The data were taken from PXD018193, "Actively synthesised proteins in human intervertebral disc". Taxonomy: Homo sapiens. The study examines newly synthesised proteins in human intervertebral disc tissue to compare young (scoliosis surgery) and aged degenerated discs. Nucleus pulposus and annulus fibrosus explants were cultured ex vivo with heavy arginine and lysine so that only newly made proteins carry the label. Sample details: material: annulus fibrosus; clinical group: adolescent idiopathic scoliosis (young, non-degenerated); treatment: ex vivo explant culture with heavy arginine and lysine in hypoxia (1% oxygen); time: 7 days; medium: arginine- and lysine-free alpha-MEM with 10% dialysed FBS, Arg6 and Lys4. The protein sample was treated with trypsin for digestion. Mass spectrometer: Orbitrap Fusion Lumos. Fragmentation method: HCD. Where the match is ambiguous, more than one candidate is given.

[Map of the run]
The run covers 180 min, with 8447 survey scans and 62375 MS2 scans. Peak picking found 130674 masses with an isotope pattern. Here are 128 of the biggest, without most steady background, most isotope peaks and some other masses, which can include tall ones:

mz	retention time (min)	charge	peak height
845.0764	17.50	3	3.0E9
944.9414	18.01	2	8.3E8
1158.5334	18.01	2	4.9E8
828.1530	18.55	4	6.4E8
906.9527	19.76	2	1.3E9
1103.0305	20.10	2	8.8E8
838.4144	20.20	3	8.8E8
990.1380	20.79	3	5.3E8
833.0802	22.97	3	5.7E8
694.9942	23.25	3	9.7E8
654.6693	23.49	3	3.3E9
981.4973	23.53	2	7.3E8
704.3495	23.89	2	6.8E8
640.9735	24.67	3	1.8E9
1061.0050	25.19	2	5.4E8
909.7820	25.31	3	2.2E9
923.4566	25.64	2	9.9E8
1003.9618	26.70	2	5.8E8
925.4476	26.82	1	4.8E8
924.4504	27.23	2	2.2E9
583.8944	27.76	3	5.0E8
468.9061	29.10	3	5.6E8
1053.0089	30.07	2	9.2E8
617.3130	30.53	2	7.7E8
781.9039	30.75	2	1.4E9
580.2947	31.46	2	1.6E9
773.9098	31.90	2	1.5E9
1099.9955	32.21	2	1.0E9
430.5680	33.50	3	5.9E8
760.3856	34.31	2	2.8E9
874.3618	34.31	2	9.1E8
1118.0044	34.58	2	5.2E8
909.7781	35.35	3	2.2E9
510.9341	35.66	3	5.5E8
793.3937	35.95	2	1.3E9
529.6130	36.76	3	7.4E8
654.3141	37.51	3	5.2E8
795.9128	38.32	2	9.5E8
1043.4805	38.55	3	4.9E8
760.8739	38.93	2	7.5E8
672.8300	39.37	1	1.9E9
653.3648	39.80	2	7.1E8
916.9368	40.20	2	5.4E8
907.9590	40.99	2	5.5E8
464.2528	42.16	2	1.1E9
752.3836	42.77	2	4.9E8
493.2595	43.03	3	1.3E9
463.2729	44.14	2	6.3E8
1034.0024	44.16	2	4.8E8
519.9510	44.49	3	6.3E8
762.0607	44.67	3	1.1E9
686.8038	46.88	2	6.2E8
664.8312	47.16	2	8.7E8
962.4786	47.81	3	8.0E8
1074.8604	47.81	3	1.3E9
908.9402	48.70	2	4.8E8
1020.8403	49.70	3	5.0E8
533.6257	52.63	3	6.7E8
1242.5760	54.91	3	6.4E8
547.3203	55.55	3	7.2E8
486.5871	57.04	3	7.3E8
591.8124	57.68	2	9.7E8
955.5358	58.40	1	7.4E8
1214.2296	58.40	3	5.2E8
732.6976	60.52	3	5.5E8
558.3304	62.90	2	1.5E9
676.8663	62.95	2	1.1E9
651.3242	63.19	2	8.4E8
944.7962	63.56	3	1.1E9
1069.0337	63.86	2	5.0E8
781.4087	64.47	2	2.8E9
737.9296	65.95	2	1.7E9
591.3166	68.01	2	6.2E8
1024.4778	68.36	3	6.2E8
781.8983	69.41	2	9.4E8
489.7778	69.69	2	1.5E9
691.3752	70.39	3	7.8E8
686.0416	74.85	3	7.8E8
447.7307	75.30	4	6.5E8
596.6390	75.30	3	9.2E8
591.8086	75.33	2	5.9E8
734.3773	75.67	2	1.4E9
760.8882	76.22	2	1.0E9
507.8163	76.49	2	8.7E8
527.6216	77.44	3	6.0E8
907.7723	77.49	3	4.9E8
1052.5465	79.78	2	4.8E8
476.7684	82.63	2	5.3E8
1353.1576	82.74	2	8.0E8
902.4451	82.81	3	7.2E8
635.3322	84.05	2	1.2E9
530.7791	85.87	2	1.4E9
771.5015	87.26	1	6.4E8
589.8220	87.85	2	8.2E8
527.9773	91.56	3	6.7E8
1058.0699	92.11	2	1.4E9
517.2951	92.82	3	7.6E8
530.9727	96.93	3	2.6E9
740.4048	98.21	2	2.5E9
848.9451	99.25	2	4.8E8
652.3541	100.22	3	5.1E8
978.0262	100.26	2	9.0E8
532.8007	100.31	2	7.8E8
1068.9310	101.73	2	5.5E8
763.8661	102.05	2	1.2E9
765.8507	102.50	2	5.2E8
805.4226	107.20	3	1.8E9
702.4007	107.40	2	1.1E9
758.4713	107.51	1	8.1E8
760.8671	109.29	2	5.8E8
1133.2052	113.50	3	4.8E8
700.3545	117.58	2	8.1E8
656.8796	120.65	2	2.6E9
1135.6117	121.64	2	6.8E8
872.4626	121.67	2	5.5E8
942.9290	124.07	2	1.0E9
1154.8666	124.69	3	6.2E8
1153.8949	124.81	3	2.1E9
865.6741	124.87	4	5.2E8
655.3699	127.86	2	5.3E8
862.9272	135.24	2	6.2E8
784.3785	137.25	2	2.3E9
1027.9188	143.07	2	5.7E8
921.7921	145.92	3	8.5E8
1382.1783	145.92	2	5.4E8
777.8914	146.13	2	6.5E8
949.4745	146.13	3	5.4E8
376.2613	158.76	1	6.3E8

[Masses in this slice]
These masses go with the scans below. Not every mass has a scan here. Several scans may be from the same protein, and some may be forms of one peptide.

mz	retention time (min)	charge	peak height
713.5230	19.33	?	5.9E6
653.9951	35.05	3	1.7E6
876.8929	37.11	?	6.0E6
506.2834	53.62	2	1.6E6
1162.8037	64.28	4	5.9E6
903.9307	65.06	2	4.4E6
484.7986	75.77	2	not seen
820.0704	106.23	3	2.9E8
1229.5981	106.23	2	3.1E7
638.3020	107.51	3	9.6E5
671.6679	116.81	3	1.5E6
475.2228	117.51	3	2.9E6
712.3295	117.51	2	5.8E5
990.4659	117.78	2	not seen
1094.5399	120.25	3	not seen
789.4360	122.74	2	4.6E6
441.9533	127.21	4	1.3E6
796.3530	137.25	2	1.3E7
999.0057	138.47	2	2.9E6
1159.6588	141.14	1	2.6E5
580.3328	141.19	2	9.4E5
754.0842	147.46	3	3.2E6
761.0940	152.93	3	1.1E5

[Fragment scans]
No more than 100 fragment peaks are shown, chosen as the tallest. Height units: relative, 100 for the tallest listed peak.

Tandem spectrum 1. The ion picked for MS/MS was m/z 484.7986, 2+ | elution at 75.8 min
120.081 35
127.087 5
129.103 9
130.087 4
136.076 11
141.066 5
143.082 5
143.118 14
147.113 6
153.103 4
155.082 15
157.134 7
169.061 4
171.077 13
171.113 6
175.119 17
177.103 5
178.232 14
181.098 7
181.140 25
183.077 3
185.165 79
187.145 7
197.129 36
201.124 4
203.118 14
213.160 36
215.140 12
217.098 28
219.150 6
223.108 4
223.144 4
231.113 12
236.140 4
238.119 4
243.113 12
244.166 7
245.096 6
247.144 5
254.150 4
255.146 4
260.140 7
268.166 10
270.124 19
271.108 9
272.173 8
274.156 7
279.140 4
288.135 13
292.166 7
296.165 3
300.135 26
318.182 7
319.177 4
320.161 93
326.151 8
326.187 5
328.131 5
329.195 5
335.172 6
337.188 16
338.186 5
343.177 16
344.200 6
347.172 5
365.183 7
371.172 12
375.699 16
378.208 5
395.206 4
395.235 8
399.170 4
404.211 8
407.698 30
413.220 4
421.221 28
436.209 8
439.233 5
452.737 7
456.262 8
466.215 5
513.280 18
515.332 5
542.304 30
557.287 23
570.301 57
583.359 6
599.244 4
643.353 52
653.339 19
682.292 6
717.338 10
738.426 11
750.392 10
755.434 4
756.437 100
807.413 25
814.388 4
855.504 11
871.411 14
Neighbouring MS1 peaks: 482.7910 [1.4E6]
Proposed sequence: LVLTFVDR[+6.0201] (confident)
Matched peaks:
181.140	y1 +R[+6.0201]
296.165	y2 +D
395.235	y3 +V
542.304	y4 +F
643.353	y5 +T
756.437	y6 +L
855.504	y7 +V
213.160	b2 +LV
279.140	y2-NH3
378.208	y3-NH3
738.426	y6-H2O
185.165	a2
120.081	imm. F

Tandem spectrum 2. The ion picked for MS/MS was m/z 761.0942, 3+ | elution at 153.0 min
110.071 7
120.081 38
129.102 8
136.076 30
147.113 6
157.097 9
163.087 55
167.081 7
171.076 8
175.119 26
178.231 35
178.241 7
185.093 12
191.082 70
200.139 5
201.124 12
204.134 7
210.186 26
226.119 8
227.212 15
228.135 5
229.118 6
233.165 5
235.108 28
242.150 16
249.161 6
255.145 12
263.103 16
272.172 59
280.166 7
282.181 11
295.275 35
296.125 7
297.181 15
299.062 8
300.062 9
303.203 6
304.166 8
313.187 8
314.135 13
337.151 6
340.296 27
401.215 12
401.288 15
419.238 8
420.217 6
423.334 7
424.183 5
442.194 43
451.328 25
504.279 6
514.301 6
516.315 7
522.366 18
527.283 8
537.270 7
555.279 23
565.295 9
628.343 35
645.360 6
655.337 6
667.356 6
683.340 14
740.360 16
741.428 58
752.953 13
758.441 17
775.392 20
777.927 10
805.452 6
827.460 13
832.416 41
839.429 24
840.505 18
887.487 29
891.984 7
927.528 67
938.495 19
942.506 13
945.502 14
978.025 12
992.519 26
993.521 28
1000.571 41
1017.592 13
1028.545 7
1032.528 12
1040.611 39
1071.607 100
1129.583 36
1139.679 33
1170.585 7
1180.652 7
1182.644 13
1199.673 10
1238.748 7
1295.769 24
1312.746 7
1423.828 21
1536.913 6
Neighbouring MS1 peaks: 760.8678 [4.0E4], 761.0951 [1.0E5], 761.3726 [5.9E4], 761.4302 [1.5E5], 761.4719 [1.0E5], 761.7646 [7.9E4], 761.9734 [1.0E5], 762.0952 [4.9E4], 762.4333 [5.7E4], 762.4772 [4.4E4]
Proposed sequence: [+43.0058]-FLPSEQIQGVVISVINLEPR (probable)
Matched peaks:
175.119	y1 +R
272.172	y2 +P
514.301	y4 +LE
628.343	y5 +N
741.428	y6 +I
927.528	y8 +SV
1040.611	y9 +I
1139.679	y10 +V
1238.748	y11 +V
1295.769	y12 +G
1423.828	y13 +Q
1536.913	y14 +I
191.082	b1 +[+43.0058]-F
304.166	b2 +L
401.215	b3 +P
255.145	y2-NH3
163.087	a1
296.125	internal PSE-H2O
314.135	internal PSE
442.194	internal PSEQ
555.279	internal PSEQI
683.340	internal PSEQIQ
120.081	imm. F

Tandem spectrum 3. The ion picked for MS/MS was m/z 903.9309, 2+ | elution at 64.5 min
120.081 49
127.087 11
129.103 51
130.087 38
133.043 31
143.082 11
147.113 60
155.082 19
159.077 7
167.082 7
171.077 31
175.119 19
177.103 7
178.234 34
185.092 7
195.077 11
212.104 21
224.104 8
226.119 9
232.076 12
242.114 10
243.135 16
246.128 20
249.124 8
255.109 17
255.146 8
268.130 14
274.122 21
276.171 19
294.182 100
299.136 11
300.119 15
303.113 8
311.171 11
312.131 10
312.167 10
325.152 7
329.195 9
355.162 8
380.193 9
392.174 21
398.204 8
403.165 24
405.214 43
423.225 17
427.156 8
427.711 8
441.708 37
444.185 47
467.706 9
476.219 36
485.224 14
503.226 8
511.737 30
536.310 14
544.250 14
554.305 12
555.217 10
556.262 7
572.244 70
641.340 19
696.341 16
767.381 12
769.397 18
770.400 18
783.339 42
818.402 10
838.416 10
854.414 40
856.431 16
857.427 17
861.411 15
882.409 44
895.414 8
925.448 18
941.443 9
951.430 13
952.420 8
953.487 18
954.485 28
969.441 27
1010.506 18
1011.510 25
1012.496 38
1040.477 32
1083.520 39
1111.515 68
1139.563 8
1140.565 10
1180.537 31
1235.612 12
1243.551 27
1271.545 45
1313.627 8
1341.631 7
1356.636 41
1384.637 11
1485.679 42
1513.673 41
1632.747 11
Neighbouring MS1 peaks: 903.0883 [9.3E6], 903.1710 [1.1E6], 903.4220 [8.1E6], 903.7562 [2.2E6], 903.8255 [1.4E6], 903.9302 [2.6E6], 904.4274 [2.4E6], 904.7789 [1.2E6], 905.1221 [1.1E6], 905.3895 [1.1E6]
Proposed sequence: [+57.0215]-DRDQPNVSAAC[+57.0215]LEFK (likely) / DRD[+57.0215]QPNVSAAC[+57.0215]LEFK (unlikely)
The peaks do not settle the modification site.
Matched peaks (best match):
147.113	y1 +K
294.182	y2 +F
423.225	y3 +E
536.310	y4 +L
696.341	y5 +C[+57.0215]
767.381	y6 +A
838.416	y7 +A
925.448	y8 +S
1235.612	y11 +PNV
444.185	b3 +[+57.0215]-DRD
572.244	b4 +Q
783.339	b6 +PN
882.409	b7 +V
441.708	b7++
969.441	b8 +S
485.224	b8++
1040.477	b9 +A
1111.515	b10 +A
556.262	b10++
1271.545	b11 +C[+57.0215]
1384.637	b12 +L
1513.673	b13 +E
129.103	y1-H2O
130.087	y1-NH3
276.171	y2-H2O
405.214	y3-H2O
312.131	b2-NH3
427.156	b3-NH3
555.217	b4-NH3
951.430	b8-H2O
952.420	b8-NH3
476.219	b8-H2O++
511.737	b9-H2O++
544.250	a4
854.414	a7
941.443	a8
1083.520	a10
1243.551	a11
1356.636	a12
1485.679	a13
895.414	parent-NH3++
143.082	internal AA
159.077	internal SA
212.104	internal PN
226.119	internal QP
232.076	internal AC[+57.0215]
243.135	internal LE
246.128	internal C[+57.0215]L-CO
274.122	internal C[+57.0215]L
303.113	internal AAC[+57.0215]
311.171	internal PNV
398.204	internal PNVS
403.165	internal C[+57.0215]LE
120.081	imm. F
133.043	imm. C(cam)

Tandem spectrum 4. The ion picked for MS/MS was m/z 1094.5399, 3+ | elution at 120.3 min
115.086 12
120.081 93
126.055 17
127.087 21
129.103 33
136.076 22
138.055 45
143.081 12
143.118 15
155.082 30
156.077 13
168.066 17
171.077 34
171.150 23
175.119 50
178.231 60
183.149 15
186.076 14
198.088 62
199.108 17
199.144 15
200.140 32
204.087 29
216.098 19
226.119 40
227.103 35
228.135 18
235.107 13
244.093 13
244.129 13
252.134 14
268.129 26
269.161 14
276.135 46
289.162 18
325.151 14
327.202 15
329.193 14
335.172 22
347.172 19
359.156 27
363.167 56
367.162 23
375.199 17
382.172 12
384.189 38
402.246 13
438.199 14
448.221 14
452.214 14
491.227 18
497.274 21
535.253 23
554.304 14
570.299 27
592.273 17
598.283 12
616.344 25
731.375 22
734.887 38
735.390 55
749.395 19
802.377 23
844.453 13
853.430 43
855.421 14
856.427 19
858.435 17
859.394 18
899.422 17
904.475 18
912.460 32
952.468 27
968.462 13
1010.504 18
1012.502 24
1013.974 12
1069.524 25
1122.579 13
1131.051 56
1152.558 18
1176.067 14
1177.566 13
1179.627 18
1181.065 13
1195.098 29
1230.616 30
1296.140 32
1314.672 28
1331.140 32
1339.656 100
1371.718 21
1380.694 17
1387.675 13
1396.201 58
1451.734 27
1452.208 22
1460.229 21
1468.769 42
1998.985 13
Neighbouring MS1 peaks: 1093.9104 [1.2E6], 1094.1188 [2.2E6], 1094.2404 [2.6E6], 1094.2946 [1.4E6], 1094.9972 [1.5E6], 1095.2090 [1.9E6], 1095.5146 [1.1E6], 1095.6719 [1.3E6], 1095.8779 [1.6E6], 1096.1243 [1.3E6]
Proposed sequence: [+43.0058]-TAFQISMAKPRPNSAEESNGPIYAFENLR (probable)
Matched peaks:
175.119	y1 +R
402.246	y3 +NL
749.395	y6 +AFE
375.199	y6++
912.460	y7 +Y
1179.627	y10 +GPI
1380.694	y12 +SN
855.421	y15++ +AEE
1131.051	y20++
1195.098	y21++ +K
1230.616	y22++ +A
1296.140	y23++ +M
1339.656	y24++ +S
1396.201	y25++ +I
1460.229	y26++ +Q
216.098	b2 +[+43.0058]-TA
363.167	b3 +F
491.227	b4 +Q
1371.718	b12
448.221	y7-NH3++
1331.140	y24-NH3++
1387.675	y25-NH3++
198.088	b2-H2O
335.172	a3
347.172	internal AFQ
120.081	imm. F
136.076	imm. Y

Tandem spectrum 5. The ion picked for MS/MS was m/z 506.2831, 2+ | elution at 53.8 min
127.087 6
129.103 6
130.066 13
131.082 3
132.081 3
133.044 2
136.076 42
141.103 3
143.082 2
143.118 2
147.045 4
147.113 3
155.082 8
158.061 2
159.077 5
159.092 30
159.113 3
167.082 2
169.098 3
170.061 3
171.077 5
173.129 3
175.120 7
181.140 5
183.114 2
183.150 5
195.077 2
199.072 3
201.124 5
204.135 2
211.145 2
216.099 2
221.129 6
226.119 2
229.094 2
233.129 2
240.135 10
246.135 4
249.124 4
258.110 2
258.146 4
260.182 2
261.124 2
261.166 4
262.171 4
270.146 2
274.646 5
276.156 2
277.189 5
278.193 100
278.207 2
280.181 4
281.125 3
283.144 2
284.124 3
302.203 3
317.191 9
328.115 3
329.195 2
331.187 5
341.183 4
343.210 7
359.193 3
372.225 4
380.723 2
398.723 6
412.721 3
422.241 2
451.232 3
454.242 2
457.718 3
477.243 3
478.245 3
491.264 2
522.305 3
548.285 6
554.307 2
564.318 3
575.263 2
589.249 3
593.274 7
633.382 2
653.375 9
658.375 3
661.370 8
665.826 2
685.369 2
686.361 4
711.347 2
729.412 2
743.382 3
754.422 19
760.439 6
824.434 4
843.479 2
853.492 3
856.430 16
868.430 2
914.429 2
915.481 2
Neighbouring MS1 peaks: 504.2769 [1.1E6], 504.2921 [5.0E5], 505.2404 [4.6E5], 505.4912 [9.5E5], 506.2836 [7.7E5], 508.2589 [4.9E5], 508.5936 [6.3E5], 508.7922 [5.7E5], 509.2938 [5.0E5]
Proposed sequence: ASVTFLDPR[+6.0201] (confident)
Matched peaks:
181.140	y1 +R[+6.0201]
278.193	y2 +P
653.375	y5 +FLD
754.422	y6 +T
853.492	y7 +V
159.077	b2 +AS
258.146	b3 +V
359.193	b4 +T
260.182	y2-H2O
261.166	y2-NH3
240.135	b3-H2O
341.183	b4-H2O
131.082	a2

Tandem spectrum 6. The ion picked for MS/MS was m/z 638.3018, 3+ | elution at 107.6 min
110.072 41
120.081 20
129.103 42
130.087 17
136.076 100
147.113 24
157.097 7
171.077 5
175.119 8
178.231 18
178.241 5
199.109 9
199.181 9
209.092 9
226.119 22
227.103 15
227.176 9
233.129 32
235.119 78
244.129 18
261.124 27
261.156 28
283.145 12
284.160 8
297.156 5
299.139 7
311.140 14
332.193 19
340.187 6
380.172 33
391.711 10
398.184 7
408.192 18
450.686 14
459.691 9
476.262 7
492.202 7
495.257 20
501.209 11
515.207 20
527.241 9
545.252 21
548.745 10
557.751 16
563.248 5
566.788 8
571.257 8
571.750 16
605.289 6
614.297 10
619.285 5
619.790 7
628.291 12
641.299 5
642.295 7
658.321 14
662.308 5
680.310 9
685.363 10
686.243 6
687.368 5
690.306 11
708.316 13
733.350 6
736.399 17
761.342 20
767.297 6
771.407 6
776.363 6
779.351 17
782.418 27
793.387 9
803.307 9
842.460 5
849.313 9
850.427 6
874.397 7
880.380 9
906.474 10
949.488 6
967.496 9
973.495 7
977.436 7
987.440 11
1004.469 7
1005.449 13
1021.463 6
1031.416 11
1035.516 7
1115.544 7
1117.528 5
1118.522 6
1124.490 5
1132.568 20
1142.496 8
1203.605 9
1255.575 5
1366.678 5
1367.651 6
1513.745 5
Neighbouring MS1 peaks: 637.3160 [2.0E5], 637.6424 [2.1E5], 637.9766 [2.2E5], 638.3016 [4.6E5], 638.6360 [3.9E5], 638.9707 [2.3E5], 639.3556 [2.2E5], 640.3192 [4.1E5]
Proposed sequence: HPYFYAPELLYYANK and an aluminium ion in place of three protons (+23.958 Da), position not fixed by the fragments (probable)
Matched peaks:
147.113	y1 +K
261.156	y2 +N
332.193	y3 +A
495.257	y4 +Y
658.321	y5 +Y
771.407	y6 +L
235.119	b2 +HP
398.184	b3 +Y
545.252	b4 +F
708.316	b5 +Y
779.351	b6 +A
515.207	b8++ +PE[+23.9581]
1142.496	b9 +L
571.750	b9++
1255.575	b10 +L
628.291	b10++
129.103	y1-H2O
130.087	y1-NH3
244.129	y2-NH3
641.299	y5-NH3
380.172	b3-H2O
527.241	b4-H2O
690.306	b5-H2O
761.342	b6-H2O
1124.490	b9-H2O
619.285	b10-H2O++
199.181	internal LL-CO
227.176	internal LL
233.129	internal PY-CO
261.124	internal PY
283.145	internal YF-CO
311.140	internal YF
408.192	internal PYF
571.257	internal PYFY
642.295	internal PYFYA
110.072	imm. H
120.081	imm. F
136.076	imm. Y
619.790	b10-H2O++ isotope

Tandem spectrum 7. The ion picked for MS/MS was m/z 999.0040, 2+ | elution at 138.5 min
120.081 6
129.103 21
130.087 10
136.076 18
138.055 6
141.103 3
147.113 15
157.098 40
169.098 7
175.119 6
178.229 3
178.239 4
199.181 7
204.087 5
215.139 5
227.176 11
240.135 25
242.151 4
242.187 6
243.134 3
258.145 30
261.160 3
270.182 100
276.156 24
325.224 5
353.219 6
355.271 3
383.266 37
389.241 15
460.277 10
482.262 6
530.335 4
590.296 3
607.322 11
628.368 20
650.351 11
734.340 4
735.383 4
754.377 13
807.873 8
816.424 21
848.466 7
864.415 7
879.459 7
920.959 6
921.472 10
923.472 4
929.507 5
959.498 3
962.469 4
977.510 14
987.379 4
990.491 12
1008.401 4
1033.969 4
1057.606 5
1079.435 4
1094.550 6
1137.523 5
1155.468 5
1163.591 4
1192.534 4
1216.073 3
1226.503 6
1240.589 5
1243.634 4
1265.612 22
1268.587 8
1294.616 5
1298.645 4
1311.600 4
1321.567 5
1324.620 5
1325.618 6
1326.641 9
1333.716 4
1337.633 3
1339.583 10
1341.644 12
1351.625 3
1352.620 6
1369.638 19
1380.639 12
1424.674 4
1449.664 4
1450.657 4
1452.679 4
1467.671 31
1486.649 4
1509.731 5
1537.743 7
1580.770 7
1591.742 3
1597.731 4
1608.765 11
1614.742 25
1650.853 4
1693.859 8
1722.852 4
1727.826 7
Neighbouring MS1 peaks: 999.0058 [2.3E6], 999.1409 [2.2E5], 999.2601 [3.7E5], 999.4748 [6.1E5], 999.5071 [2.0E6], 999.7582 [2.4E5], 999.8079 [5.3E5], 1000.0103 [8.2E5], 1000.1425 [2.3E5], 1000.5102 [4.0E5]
Proposed sequence: unassigned

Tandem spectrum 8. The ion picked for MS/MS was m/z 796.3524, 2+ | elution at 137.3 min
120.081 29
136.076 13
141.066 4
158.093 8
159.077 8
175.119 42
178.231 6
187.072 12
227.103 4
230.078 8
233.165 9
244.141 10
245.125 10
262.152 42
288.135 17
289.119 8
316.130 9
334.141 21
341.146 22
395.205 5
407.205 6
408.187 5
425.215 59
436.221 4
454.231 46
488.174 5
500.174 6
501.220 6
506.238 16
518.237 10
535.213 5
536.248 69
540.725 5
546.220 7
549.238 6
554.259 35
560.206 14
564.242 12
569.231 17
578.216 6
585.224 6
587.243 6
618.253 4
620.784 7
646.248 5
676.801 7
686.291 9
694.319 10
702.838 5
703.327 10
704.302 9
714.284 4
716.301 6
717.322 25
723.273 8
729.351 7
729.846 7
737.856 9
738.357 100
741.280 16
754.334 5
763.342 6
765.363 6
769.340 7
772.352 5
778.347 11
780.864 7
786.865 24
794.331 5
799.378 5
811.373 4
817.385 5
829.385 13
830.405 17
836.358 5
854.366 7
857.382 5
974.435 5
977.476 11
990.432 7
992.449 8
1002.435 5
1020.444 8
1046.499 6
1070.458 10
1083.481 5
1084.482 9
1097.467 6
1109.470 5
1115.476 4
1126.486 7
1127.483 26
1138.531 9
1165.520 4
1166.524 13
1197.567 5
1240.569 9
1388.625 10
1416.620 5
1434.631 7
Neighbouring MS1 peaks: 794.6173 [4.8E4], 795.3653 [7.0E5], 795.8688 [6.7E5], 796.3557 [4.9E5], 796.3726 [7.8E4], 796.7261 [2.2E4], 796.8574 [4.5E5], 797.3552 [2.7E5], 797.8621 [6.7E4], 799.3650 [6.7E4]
Proposed sequence: DAFLGSFLYEYSR with an aluminium ion in place of three protons (+23.958 Da); the site is not settled (probable)
Matched peaks:
175.119	y1 +R
262.152	y2 +S
425.215	y3 +Y
578.216	y4 +E[+23.9581]
741.280	y5 +Y
854.366	y6 +L
501.220	y7++ +F
703.327	y11++
187.072	b2 +DA
334.141	b3 +F
158.093	y1-NH3
244.141	y2-H2O
245.125	y2-NH3
407.205	y3-H2O
408.187	y3-NH3
560.206	y4-H2O
723.273	y5-H2O
836.358	y6-H2O
1070.458	y8-H2O
1127.483	y9-H2O
564.242	y9-H2O++
1240.569	y10-H2O
620.784	y10-H2O++
1388.625	y11-NH3
694.319	y11-H2O++
316.130	b3-H2O
159.077	a2
120.081	imm. F
136.076	imm. Y

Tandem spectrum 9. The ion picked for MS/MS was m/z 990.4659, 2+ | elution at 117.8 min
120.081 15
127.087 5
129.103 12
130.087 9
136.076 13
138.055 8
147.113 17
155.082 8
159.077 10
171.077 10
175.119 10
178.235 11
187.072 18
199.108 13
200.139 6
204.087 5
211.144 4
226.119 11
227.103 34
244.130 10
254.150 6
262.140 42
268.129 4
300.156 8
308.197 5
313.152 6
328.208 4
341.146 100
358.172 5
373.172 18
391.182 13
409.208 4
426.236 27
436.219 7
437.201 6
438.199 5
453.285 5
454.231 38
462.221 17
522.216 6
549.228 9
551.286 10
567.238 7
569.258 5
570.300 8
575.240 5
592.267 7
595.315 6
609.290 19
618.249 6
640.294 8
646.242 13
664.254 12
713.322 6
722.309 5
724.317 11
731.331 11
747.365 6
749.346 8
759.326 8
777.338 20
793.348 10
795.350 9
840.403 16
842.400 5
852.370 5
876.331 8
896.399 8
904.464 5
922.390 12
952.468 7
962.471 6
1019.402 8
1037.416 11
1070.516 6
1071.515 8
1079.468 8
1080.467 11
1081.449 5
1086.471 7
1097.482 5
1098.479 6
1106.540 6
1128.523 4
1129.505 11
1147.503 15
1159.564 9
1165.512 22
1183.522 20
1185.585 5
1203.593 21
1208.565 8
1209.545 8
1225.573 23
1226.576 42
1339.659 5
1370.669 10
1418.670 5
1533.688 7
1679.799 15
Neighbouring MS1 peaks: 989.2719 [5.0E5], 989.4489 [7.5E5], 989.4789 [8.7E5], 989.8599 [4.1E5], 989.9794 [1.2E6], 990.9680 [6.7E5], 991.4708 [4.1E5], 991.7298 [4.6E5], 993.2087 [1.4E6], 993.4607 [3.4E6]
Proposed sequence: DAIPENLPPLTADFAEDK plus an aluminium ion in place of three protons (+23.958 Da), site not determined (probable)
Matched peaks:
147.113	y1 +K
262.140	y2 +D
391.182	y3 +E
462.221	y4 +A
609.290	y5 +F
724.317	y6 +D
795.350	y7 +A
896.399	y8 +T
1106.540	y10 +PL
1203.593	y11 +P
187.072	b2 +DA
300.156	b3 +I
664.254	b6 +PE[+23.9581]N
777.338	b7 +L
1185.585	b11
129.103	y1-H2O
130.087	y1-NH3
244.130	y2-H2O
373.172	y3-H2O
592.267	y5-NH3
646.242	b6-H2O
759.326	b7-H2O
159.077	a2
749.346	a7
308.197	internal LPP
575.240	internal PE[+23.9581]NLP
120.081	imm. F

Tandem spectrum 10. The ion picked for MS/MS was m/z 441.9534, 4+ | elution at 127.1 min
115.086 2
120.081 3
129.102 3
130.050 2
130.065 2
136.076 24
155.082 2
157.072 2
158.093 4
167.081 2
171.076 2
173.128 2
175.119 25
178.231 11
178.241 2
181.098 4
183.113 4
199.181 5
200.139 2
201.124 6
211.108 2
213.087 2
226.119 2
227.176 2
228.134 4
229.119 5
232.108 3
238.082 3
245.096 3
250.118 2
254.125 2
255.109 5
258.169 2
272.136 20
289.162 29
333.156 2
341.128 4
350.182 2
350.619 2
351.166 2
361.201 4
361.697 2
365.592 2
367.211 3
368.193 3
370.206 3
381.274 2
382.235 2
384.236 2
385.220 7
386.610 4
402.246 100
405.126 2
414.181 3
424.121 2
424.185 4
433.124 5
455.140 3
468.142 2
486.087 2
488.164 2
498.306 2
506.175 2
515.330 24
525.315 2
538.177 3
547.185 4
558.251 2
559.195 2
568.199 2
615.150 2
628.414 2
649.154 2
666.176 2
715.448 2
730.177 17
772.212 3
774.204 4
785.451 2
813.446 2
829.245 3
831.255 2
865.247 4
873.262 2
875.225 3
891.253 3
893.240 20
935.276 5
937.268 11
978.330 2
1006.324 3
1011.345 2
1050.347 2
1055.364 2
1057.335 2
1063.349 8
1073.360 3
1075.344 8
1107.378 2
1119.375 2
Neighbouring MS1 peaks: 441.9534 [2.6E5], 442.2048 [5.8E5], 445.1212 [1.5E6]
Proposed sequence: M[+15.9949]PC[+57.0215]TEDYLSLILNR + an aluminium ion in place of three protons (+23.958 Da) (site open) (possible) / MP[+15.9949]C[+57.0215]TEDYLSLILNR with an aluminium ion in place of three protons (+23.958 Da) (unlocalised) (possible)
The peaks do not settle the modification site.
Matched peaks (best match):
175.119	y1 +R
289.162	y2 +N
402.246	y3 +L
515.330	y4 +I
258.169	y4++
628.414	y5 +L
715.448	y6 +S
245.096	b2 +M[+15.9949]P
405.126	b3 +C[+57.0215]
506.175	b4 +T
774.204	b6 +E[+23.9581]D
937.268	b7 +Y
1050.347	b8 +L
158.093	y1-NH3
272.136	y2-NH3
384.236	y3-H2O
385.220	y3-NH3
498.306	y4-NH3
181.098	b2-CH4SO
341.128	b3-CH4SO
488.164	b4-H2O
873.262	b7-CH4SO
1119.375	b9-H2O
173.128	internal LS-CO
183.113	internal LS-H2O
199.181	internal LI-CO
200.139	internal LN-CO
201.124	internal LS
227.176	internal LI
228.134	internal LN
136.076	imm. Y

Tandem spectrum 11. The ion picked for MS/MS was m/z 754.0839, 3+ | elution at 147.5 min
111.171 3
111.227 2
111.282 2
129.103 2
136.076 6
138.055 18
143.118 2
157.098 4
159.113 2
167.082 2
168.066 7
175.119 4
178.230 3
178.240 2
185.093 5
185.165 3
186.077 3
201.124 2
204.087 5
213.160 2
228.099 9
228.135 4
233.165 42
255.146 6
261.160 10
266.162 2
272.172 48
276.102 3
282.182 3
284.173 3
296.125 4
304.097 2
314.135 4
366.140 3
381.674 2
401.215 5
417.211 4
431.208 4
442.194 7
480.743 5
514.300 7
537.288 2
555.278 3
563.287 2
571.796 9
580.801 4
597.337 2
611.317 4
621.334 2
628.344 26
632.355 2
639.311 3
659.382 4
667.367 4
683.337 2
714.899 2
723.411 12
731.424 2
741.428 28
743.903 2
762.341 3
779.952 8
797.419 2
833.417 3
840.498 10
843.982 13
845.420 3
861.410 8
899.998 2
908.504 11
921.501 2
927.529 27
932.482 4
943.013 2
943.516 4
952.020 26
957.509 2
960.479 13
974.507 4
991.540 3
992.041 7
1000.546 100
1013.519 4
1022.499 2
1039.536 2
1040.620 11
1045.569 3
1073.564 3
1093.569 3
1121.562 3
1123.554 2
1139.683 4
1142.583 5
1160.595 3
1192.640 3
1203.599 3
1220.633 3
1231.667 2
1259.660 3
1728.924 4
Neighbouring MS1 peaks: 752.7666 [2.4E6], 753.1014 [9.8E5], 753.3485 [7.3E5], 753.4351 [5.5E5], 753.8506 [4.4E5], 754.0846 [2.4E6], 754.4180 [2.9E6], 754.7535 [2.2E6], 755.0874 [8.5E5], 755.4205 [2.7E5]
Proposed sequence: no confident match

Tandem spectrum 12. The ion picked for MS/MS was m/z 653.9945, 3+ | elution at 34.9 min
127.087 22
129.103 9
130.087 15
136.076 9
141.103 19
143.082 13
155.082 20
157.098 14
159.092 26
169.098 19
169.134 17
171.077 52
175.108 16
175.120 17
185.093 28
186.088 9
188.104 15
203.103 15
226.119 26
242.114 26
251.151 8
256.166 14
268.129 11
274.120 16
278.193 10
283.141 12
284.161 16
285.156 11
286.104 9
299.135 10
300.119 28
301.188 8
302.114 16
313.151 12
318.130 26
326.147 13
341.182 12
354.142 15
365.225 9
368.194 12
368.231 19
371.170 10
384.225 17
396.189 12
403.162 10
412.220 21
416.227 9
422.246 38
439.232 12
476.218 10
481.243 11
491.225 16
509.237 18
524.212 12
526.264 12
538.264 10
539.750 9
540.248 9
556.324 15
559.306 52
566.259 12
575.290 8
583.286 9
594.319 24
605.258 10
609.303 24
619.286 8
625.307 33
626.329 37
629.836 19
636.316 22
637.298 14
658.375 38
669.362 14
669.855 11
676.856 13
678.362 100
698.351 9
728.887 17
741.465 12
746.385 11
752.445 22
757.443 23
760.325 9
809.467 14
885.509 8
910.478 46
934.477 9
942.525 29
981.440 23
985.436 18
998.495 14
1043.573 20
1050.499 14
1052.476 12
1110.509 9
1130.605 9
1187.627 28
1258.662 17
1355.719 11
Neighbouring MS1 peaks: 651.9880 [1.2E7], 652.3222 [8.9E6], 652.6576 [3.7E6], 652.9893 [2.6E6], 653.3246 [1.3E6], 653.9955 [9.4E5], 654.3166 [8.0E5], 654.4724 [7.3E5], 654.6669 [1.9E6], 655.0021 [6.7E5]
Proposed sequence: TTDWTPAGSTGQVVHGSPR[+6.0201] (confident)
Matched peaks:
278.193	y2 +PR[+6.0201]
365.225	y3 +S
422.246	y4 +G
559.306	y5 +H
658.375	y6 +V
757.443	y7 +V
885.509	y8 +Q
942.525	y9 +G
1043.573	y10 +T
1130.605	y11 +S
1187.627	y12 +G
594.319	y12++
1258.662	y13 +A
629.836	y13++
1355.719	y14 +P
678.362	y14++
728.887	y15++ +T
203.103	b2 +TT
318.130	b3 +D
605.258	b5 +WT
669.362	y14-H2O++
669.855	y14-NH3++
185.093	b2-H2O
300.119	b3-H2O
175.108	a2
226.119	internal PAG
242.114	internal GSP
285.156	internal GQV
313.151	internal PAGS
384.225	internal GQVV
403.162	internal TDW
159.092	imm. W

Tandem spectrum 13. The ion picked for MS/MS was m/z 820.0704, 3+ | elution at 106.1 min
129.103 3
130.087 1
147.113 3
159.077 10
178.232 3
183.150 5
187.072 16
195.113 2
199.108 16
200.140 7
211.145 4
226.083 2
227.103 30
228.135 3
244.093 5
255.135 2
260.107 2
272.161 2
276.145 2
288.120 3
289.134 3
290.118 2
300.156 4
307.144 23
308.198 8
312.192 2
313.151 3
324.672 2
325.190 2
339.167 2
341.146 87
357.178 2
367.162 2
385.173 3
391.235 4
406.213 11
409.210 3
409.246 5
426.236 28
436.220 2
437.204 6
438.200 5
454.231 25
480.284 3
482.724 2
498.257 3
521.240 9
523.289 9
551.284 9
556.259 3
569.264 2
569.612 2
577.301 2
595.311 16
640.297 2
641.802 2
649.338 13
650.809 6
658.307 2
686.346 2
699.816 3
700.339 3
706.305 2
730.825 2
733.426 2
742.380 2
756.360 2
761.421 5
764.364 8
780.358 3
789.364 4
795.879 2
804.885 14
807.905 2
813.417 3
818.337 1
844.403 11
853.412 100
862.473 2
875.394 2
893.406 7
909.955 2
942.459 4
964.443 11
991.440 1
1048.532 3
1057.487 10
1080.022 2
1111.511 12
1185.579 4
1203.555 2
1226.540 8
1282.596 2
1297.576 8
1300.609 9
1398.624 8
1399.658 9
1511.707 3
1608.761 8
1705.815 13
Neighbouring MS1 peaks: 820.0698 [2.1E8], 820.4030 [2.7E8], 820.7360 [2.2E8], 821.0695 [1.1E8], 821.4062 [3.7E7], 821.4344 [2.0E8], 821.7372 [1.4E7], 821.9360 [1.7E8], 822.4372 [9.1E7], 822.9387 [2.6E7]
Relative to scan 9, this peptide measures about 478.27 Da heavier. Shared peaks include scan 9's b2, b3 and y1.
Proposed sequence: DAIPENLPPLTADFAEDKDVC[+57.0215]K (confident)
Matched peaks:
147.113	y1 +K
307.144	y2 +C[+57.0215]
406.213	y3 +V
521.240	y4 +D
649.338	y5 +K
764.364	y6 +D
893.406	y7 +E
964.443	y8 +A
482.724	y8++
1111.511	y9 +F
556.259	y9++
1226.540	y10 +D
1297.576	y11 +A
1398.624	y12 +T
699.816	y12++
1511.707	y13 +L
756.360	y13++
1608.761	y14 +P
804.885	y14++
1705.815	y15 +P
853.412	y15++
909.955	y16++ +L
1080.022	y19++ +PEN
187.072	b2 +DA
300.156	b3 +I
640.297	b6 +PEN
129.103	y1-H2O
130.087	y1-NH3
289.134	y2-H2O
290.118	y2-NH3
875.394	y7-H2O
438.200	y7-H2O++
795.879	y14-H2O++
844.403	y15-H2O++
159.077	a2
272.161	a3
183.150	internal IP-CO
195.113	internal PP
199.108	internal PE-CO
200.140	internal NL-CO
211.145	internal IP
226.083	internal EN-H2O
227.103	internal PE
228.135	internal NL
244.093	internal EN
260.107	internal VC[+57.0215]
288.120	internal TAD
308.198	internal LPP
312.192	internal PLT
325.190	internal NLP
339.167	internal ENL-H2O
341.146	internal PEN
357.178	internal ENL
409.246	internal PPLT
454.231	internal IPEN
480.284	internal PPLTA
498.257	internal PLTAD
551.284	internal PENLP
595.311	internal PPLTAD

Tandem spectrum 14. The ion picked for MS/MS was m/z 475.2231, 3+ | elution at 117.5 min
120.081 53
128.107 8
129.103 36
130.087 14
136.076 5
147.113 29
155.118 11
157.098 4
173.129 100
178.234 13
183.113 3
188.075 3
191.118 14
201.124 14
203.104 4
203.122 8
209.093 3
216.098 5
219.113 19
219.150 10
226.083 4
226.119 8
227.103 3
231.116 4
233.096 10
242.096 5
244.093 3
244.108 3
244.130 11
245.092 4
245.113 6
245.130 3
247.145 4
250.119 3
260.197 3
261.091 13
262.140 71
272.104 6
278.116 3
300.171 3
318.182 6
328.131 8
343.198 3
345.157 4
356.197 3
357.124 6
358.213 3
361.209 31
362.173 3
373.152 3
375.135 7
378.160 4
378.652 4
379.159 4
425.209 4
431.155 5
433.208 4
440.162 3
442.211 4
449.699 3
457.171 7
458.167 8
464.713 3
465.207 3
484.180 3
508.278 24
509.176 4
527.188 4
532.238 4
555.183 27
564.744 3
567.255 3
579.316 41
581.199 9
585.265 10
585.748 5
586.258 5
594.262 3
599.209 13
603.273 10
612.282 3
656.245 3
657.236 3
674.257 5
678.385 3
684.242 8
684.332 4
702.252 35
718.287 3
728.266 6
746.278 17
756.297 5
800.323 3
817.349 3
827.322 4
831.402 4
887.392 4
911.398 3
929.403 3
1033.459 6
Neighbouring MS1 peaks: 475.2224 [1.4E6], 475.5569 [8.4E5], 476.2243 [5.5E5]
Proposed sequence: TVMENFVAFVDK, carrying an aluminium ion in place of three protons (+23.958 Da) at an undetermined site (probable)
Matched peaks:
147.113	y1 +K
262.140	y2 +D
361.209	y3 +V
508.278	y4 +F
579.316	y5 +A
678.385	y6 +V
201.124	b2 +TV
599.209	b5 +ME[+23.9581]N
746.278	b6 +F
129.103	y1-H2O
130.087	y1-NH3
244.130	y2-H2O
245.113	y2-NH3
343.198	y3-H2O
603.273	y10-H2O++
183.113	b2-H2O
581.199	b5-H2O
728.266	b6-H2O
173.129	a2
718.287	a6
191.118	internal AF-CO
203.122	internal VM-CO
219.113	internal AF
219.150	internal FV-CO
231.116	internal VM
247.145	internal FV
318.182	internal FVA
362.173	internal FVD
433.208	internal AFVD
120.081	imm. F

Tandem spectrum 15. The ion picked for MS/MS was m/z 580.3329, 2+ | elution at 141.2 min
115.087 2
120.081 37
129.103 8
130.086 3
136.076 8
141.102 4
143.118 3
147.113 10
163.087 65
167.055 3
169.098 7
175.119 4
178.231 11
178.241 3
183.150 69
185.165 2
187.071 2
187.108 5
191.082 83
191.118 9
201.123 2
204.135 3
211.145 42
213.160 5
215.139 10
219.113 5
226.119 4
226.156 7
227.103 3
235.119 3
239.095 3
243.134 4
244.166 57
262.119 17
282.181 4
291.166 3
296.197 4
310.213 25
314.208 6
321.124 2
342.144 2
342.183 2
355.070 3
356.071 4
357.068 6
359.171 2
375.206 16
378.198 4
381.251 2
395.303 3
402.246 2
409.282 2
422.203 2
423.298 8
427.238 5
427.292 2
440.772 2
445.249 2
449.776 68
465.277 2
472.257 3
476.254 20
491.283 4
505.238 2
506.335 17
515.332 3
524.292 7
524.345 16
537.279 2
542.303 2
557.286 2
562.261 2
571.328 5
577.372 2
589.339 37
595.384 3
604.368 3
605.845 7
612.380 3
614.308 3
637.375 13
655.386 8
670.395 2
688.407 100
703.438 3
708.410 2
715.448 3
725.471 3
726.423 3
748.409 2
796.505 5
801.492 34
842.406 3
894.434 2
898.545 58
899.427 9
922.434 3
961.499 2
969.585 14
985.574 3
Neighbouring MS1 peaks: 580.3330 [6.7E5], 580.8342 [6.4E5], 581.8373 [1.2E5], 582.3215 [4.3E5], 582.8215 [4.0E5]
Proposed sequence: [+43.0058]-FAPIVLTMPK (probable)
Matched peaks:
147.113	y1 +K
244.166	y2 +P
375.206	y3 +M
476.254	y4 +T
589.339	y5 +L
688.407	y6 +V
801.492	y7 +I
898.545	y8 +P
449.776	y8++
969.585	y9 +A
191.082	b1 +[+43.0058]-F
262.119	b2 +A
359.171	b3 +P
472.257	b4 +I
571.328	b5 +V
129.103	y1-H2O
130.086	y1-NH3
226.156	y2-H2O
670.395	y6-H2O
440.772	y8-H2O++
163.087	a1
141.102	internal AP-CO
169.098	internal AP
183.150	internal PI-CO
185.165	internal IV-CO
211.145	internal PI
213.160	internal IV
215.139	internal LT
282.181	internal API
296.197	internal VLT-H2O
310.213	internal PIV
314.208	internal VLT
381.251	internal APIV
423.298	internal PIVL
427.292	internal IVLT
445.249	internal VLTM
524.345	internal PIVLT
655.386	internal PIVLTM
120.081	imm. F

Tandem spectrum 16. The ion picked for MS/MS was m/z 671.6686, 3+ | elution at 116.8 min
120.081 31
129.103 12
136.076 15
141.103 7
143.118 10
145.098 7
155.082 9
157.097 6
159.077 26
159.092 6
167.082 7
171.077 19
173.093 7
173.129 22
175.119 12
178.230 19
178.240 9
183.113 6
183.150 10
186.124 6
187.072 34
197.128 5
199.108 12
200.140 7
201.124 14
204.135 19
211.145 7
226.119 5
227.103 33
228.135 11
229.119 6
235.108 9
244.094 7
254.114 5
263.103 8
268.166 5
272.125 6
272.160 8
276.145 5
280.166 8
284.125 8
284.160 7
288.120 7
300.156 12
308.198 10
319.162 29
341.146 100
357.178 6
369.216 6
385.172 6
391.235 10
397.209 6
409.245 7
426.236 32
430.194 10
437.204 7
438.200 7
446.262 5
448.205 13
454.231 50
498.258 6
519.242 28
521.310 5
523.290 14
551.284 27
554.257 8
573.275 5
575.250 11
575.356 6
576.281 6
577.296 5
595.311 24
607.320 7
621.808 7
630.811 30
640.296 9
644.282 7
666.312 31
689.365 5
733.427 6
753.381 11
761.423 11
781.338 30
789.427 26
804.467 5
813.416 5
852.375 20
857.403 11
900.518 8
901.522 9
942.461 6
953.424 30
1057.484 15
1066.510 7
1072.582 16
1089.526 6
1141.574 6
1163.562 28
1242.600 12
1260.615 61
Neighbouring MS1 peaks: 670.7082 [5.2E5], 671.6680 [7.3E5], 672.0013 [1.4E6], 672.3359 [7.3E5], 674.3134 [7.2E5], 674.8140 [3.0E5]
Proposed sequence: DAIPENLPPLTADFAEDK[+57.0215] (unlikely) / DAIPENLPPLTADFAED[+57.0215]K (unlikely)
The peaks do not settle the modification site.
Matched peaks (best match):
204.135	y1 +K[+57.0215]
319.162	y2 +D
448.205	y3 +E
519.242	y4 +A
666.312	y5 +F
781.338	y6 +D
852.375	y7 +A
953.424	y8 +T
1066.510	y9 +L
1163.562	y10 +P
1260.615	y11 +P
630.811	y11++
187.072	b2 +DA
300.156	b3 +I
397.209	b4 +P
640.296	b6 +EN
753.381	b7 +L
186.124	y1-H2O
430.194	y3-H2O
573.275	y10-H2O++
1242.600	y11-H2O
621.808	y11-H2O++
159.077	a2
272.160	a3
369.216	a4
288.120	internal TAD
308.198	internal LPP
341.146	internal PEN
357.178	internal ENL
409.245	internal PPLT
454.231	internal IPEN
498.258	internal PLTAD
551.284	internal PENLP
595.311	internal PPLTAD
120.081	imm. F

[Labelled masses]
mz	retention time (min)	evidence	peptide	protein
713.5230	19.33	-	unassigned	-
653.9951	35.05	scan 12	TTDWTPAGSTGQVVHGSPR[+6.0201]	CILP
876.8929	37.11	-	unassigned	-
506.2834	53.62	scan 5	ASVTFLDPR[+6.0201]	CILP
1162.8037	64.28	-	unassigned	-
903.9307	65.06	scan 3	[+57.0215]-DRDQPNVSAAC[+57.0215]LEFK (uncertain)	CILP, if the peptide is right
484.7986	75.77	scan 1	LVLTFVDR[+6.0201]	CILP
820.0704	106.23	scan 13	DAIPENLPPLTADFAEDKDVC[+57.0215]K	ALB of Bos taurus, a contaminant
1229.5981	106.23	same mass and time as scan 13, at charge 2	DAIPENLPPLTADFAEDKDVC[+57.0215]K	ALB of Bos taurus, a contaminant
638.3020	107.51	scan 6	HPYFYAPELLYYANK with an aluminium ion in place of three protons (+23.958 Da) (unlocalised)	ALB of Bos taurus, a contaminant
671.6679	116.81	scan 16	DAIPENLPPLTADFAEDK[+57.0215] (only a guess)	ALB of Bos taurus, a contaminant, if the peptide is right
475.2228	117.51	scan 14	TVMENFVAFVDK plus an aluminium ion in place of three protons (+23.958 Da), site not determined	ALB of Bos taurus, a contaminant
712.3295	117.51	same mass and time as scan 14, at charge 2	TVMENFVAFVDK, carrying an aluminium ion in place of three protons (+23.958 Da) at an undetermined site	ALB of Bos taurus, a contaminant
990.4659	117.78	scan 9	DAIPENLPPLTADFAEDK plus an aluminium ion in place of three protons (+23.958 Da), site not determined	ALB of Bos taurus, a contaminant
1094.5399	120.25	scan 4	[+43.0058]-TAFQISMAKPRPNSAEESNGPIYAFENLR	CILP
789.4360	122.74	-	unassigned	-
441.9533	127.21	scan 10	M[+15.9949]PC[+57.0215]TEDYLSLILNR with an aluminium ion in place of three protons (+23.958 Da) (unlocalised) (site uncertain)	ALB of Bos taurus, a contaminant
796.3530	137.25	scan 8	DAFLGSFLYEYSR + an aluminium ion in place of three protons (+23.958 Da) (site open)	ALB of Bos taurus, a contaminant
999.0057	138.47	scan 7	unassigned	-
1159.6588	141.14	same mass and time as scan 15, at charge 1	[+43.0058]-FAPIVLTMPK	CILP
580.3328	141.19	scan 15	[+43.0058]-FAPIVLTMPK	CILP
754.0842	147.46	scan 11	unassigned	-
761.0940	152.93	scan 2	[+43.0058]-FLPSEQIQGVVISVINLEPR	CILP

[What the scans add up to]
- Scans 1, 2, 4, 5, 12 and 15: 6 peptides of Cartilage intermediate layer protein 1 (CILP, O75339). These scans cover residues 96-114, 282-291, 537-544, 622-630, 764-783 and 872-900 of its 1184 residues. Scan 3 may belong here too.
- Scans 6, 8, 9, 10, 13 and 14: 6 peptides of Albumin (ALB, P02769, Bos taurus), a common contaminant. These scans cover residues 169-183, 319-340, 347-359, 469-482 and 569-580 of its 607 residues. Scan 16 may belong here too.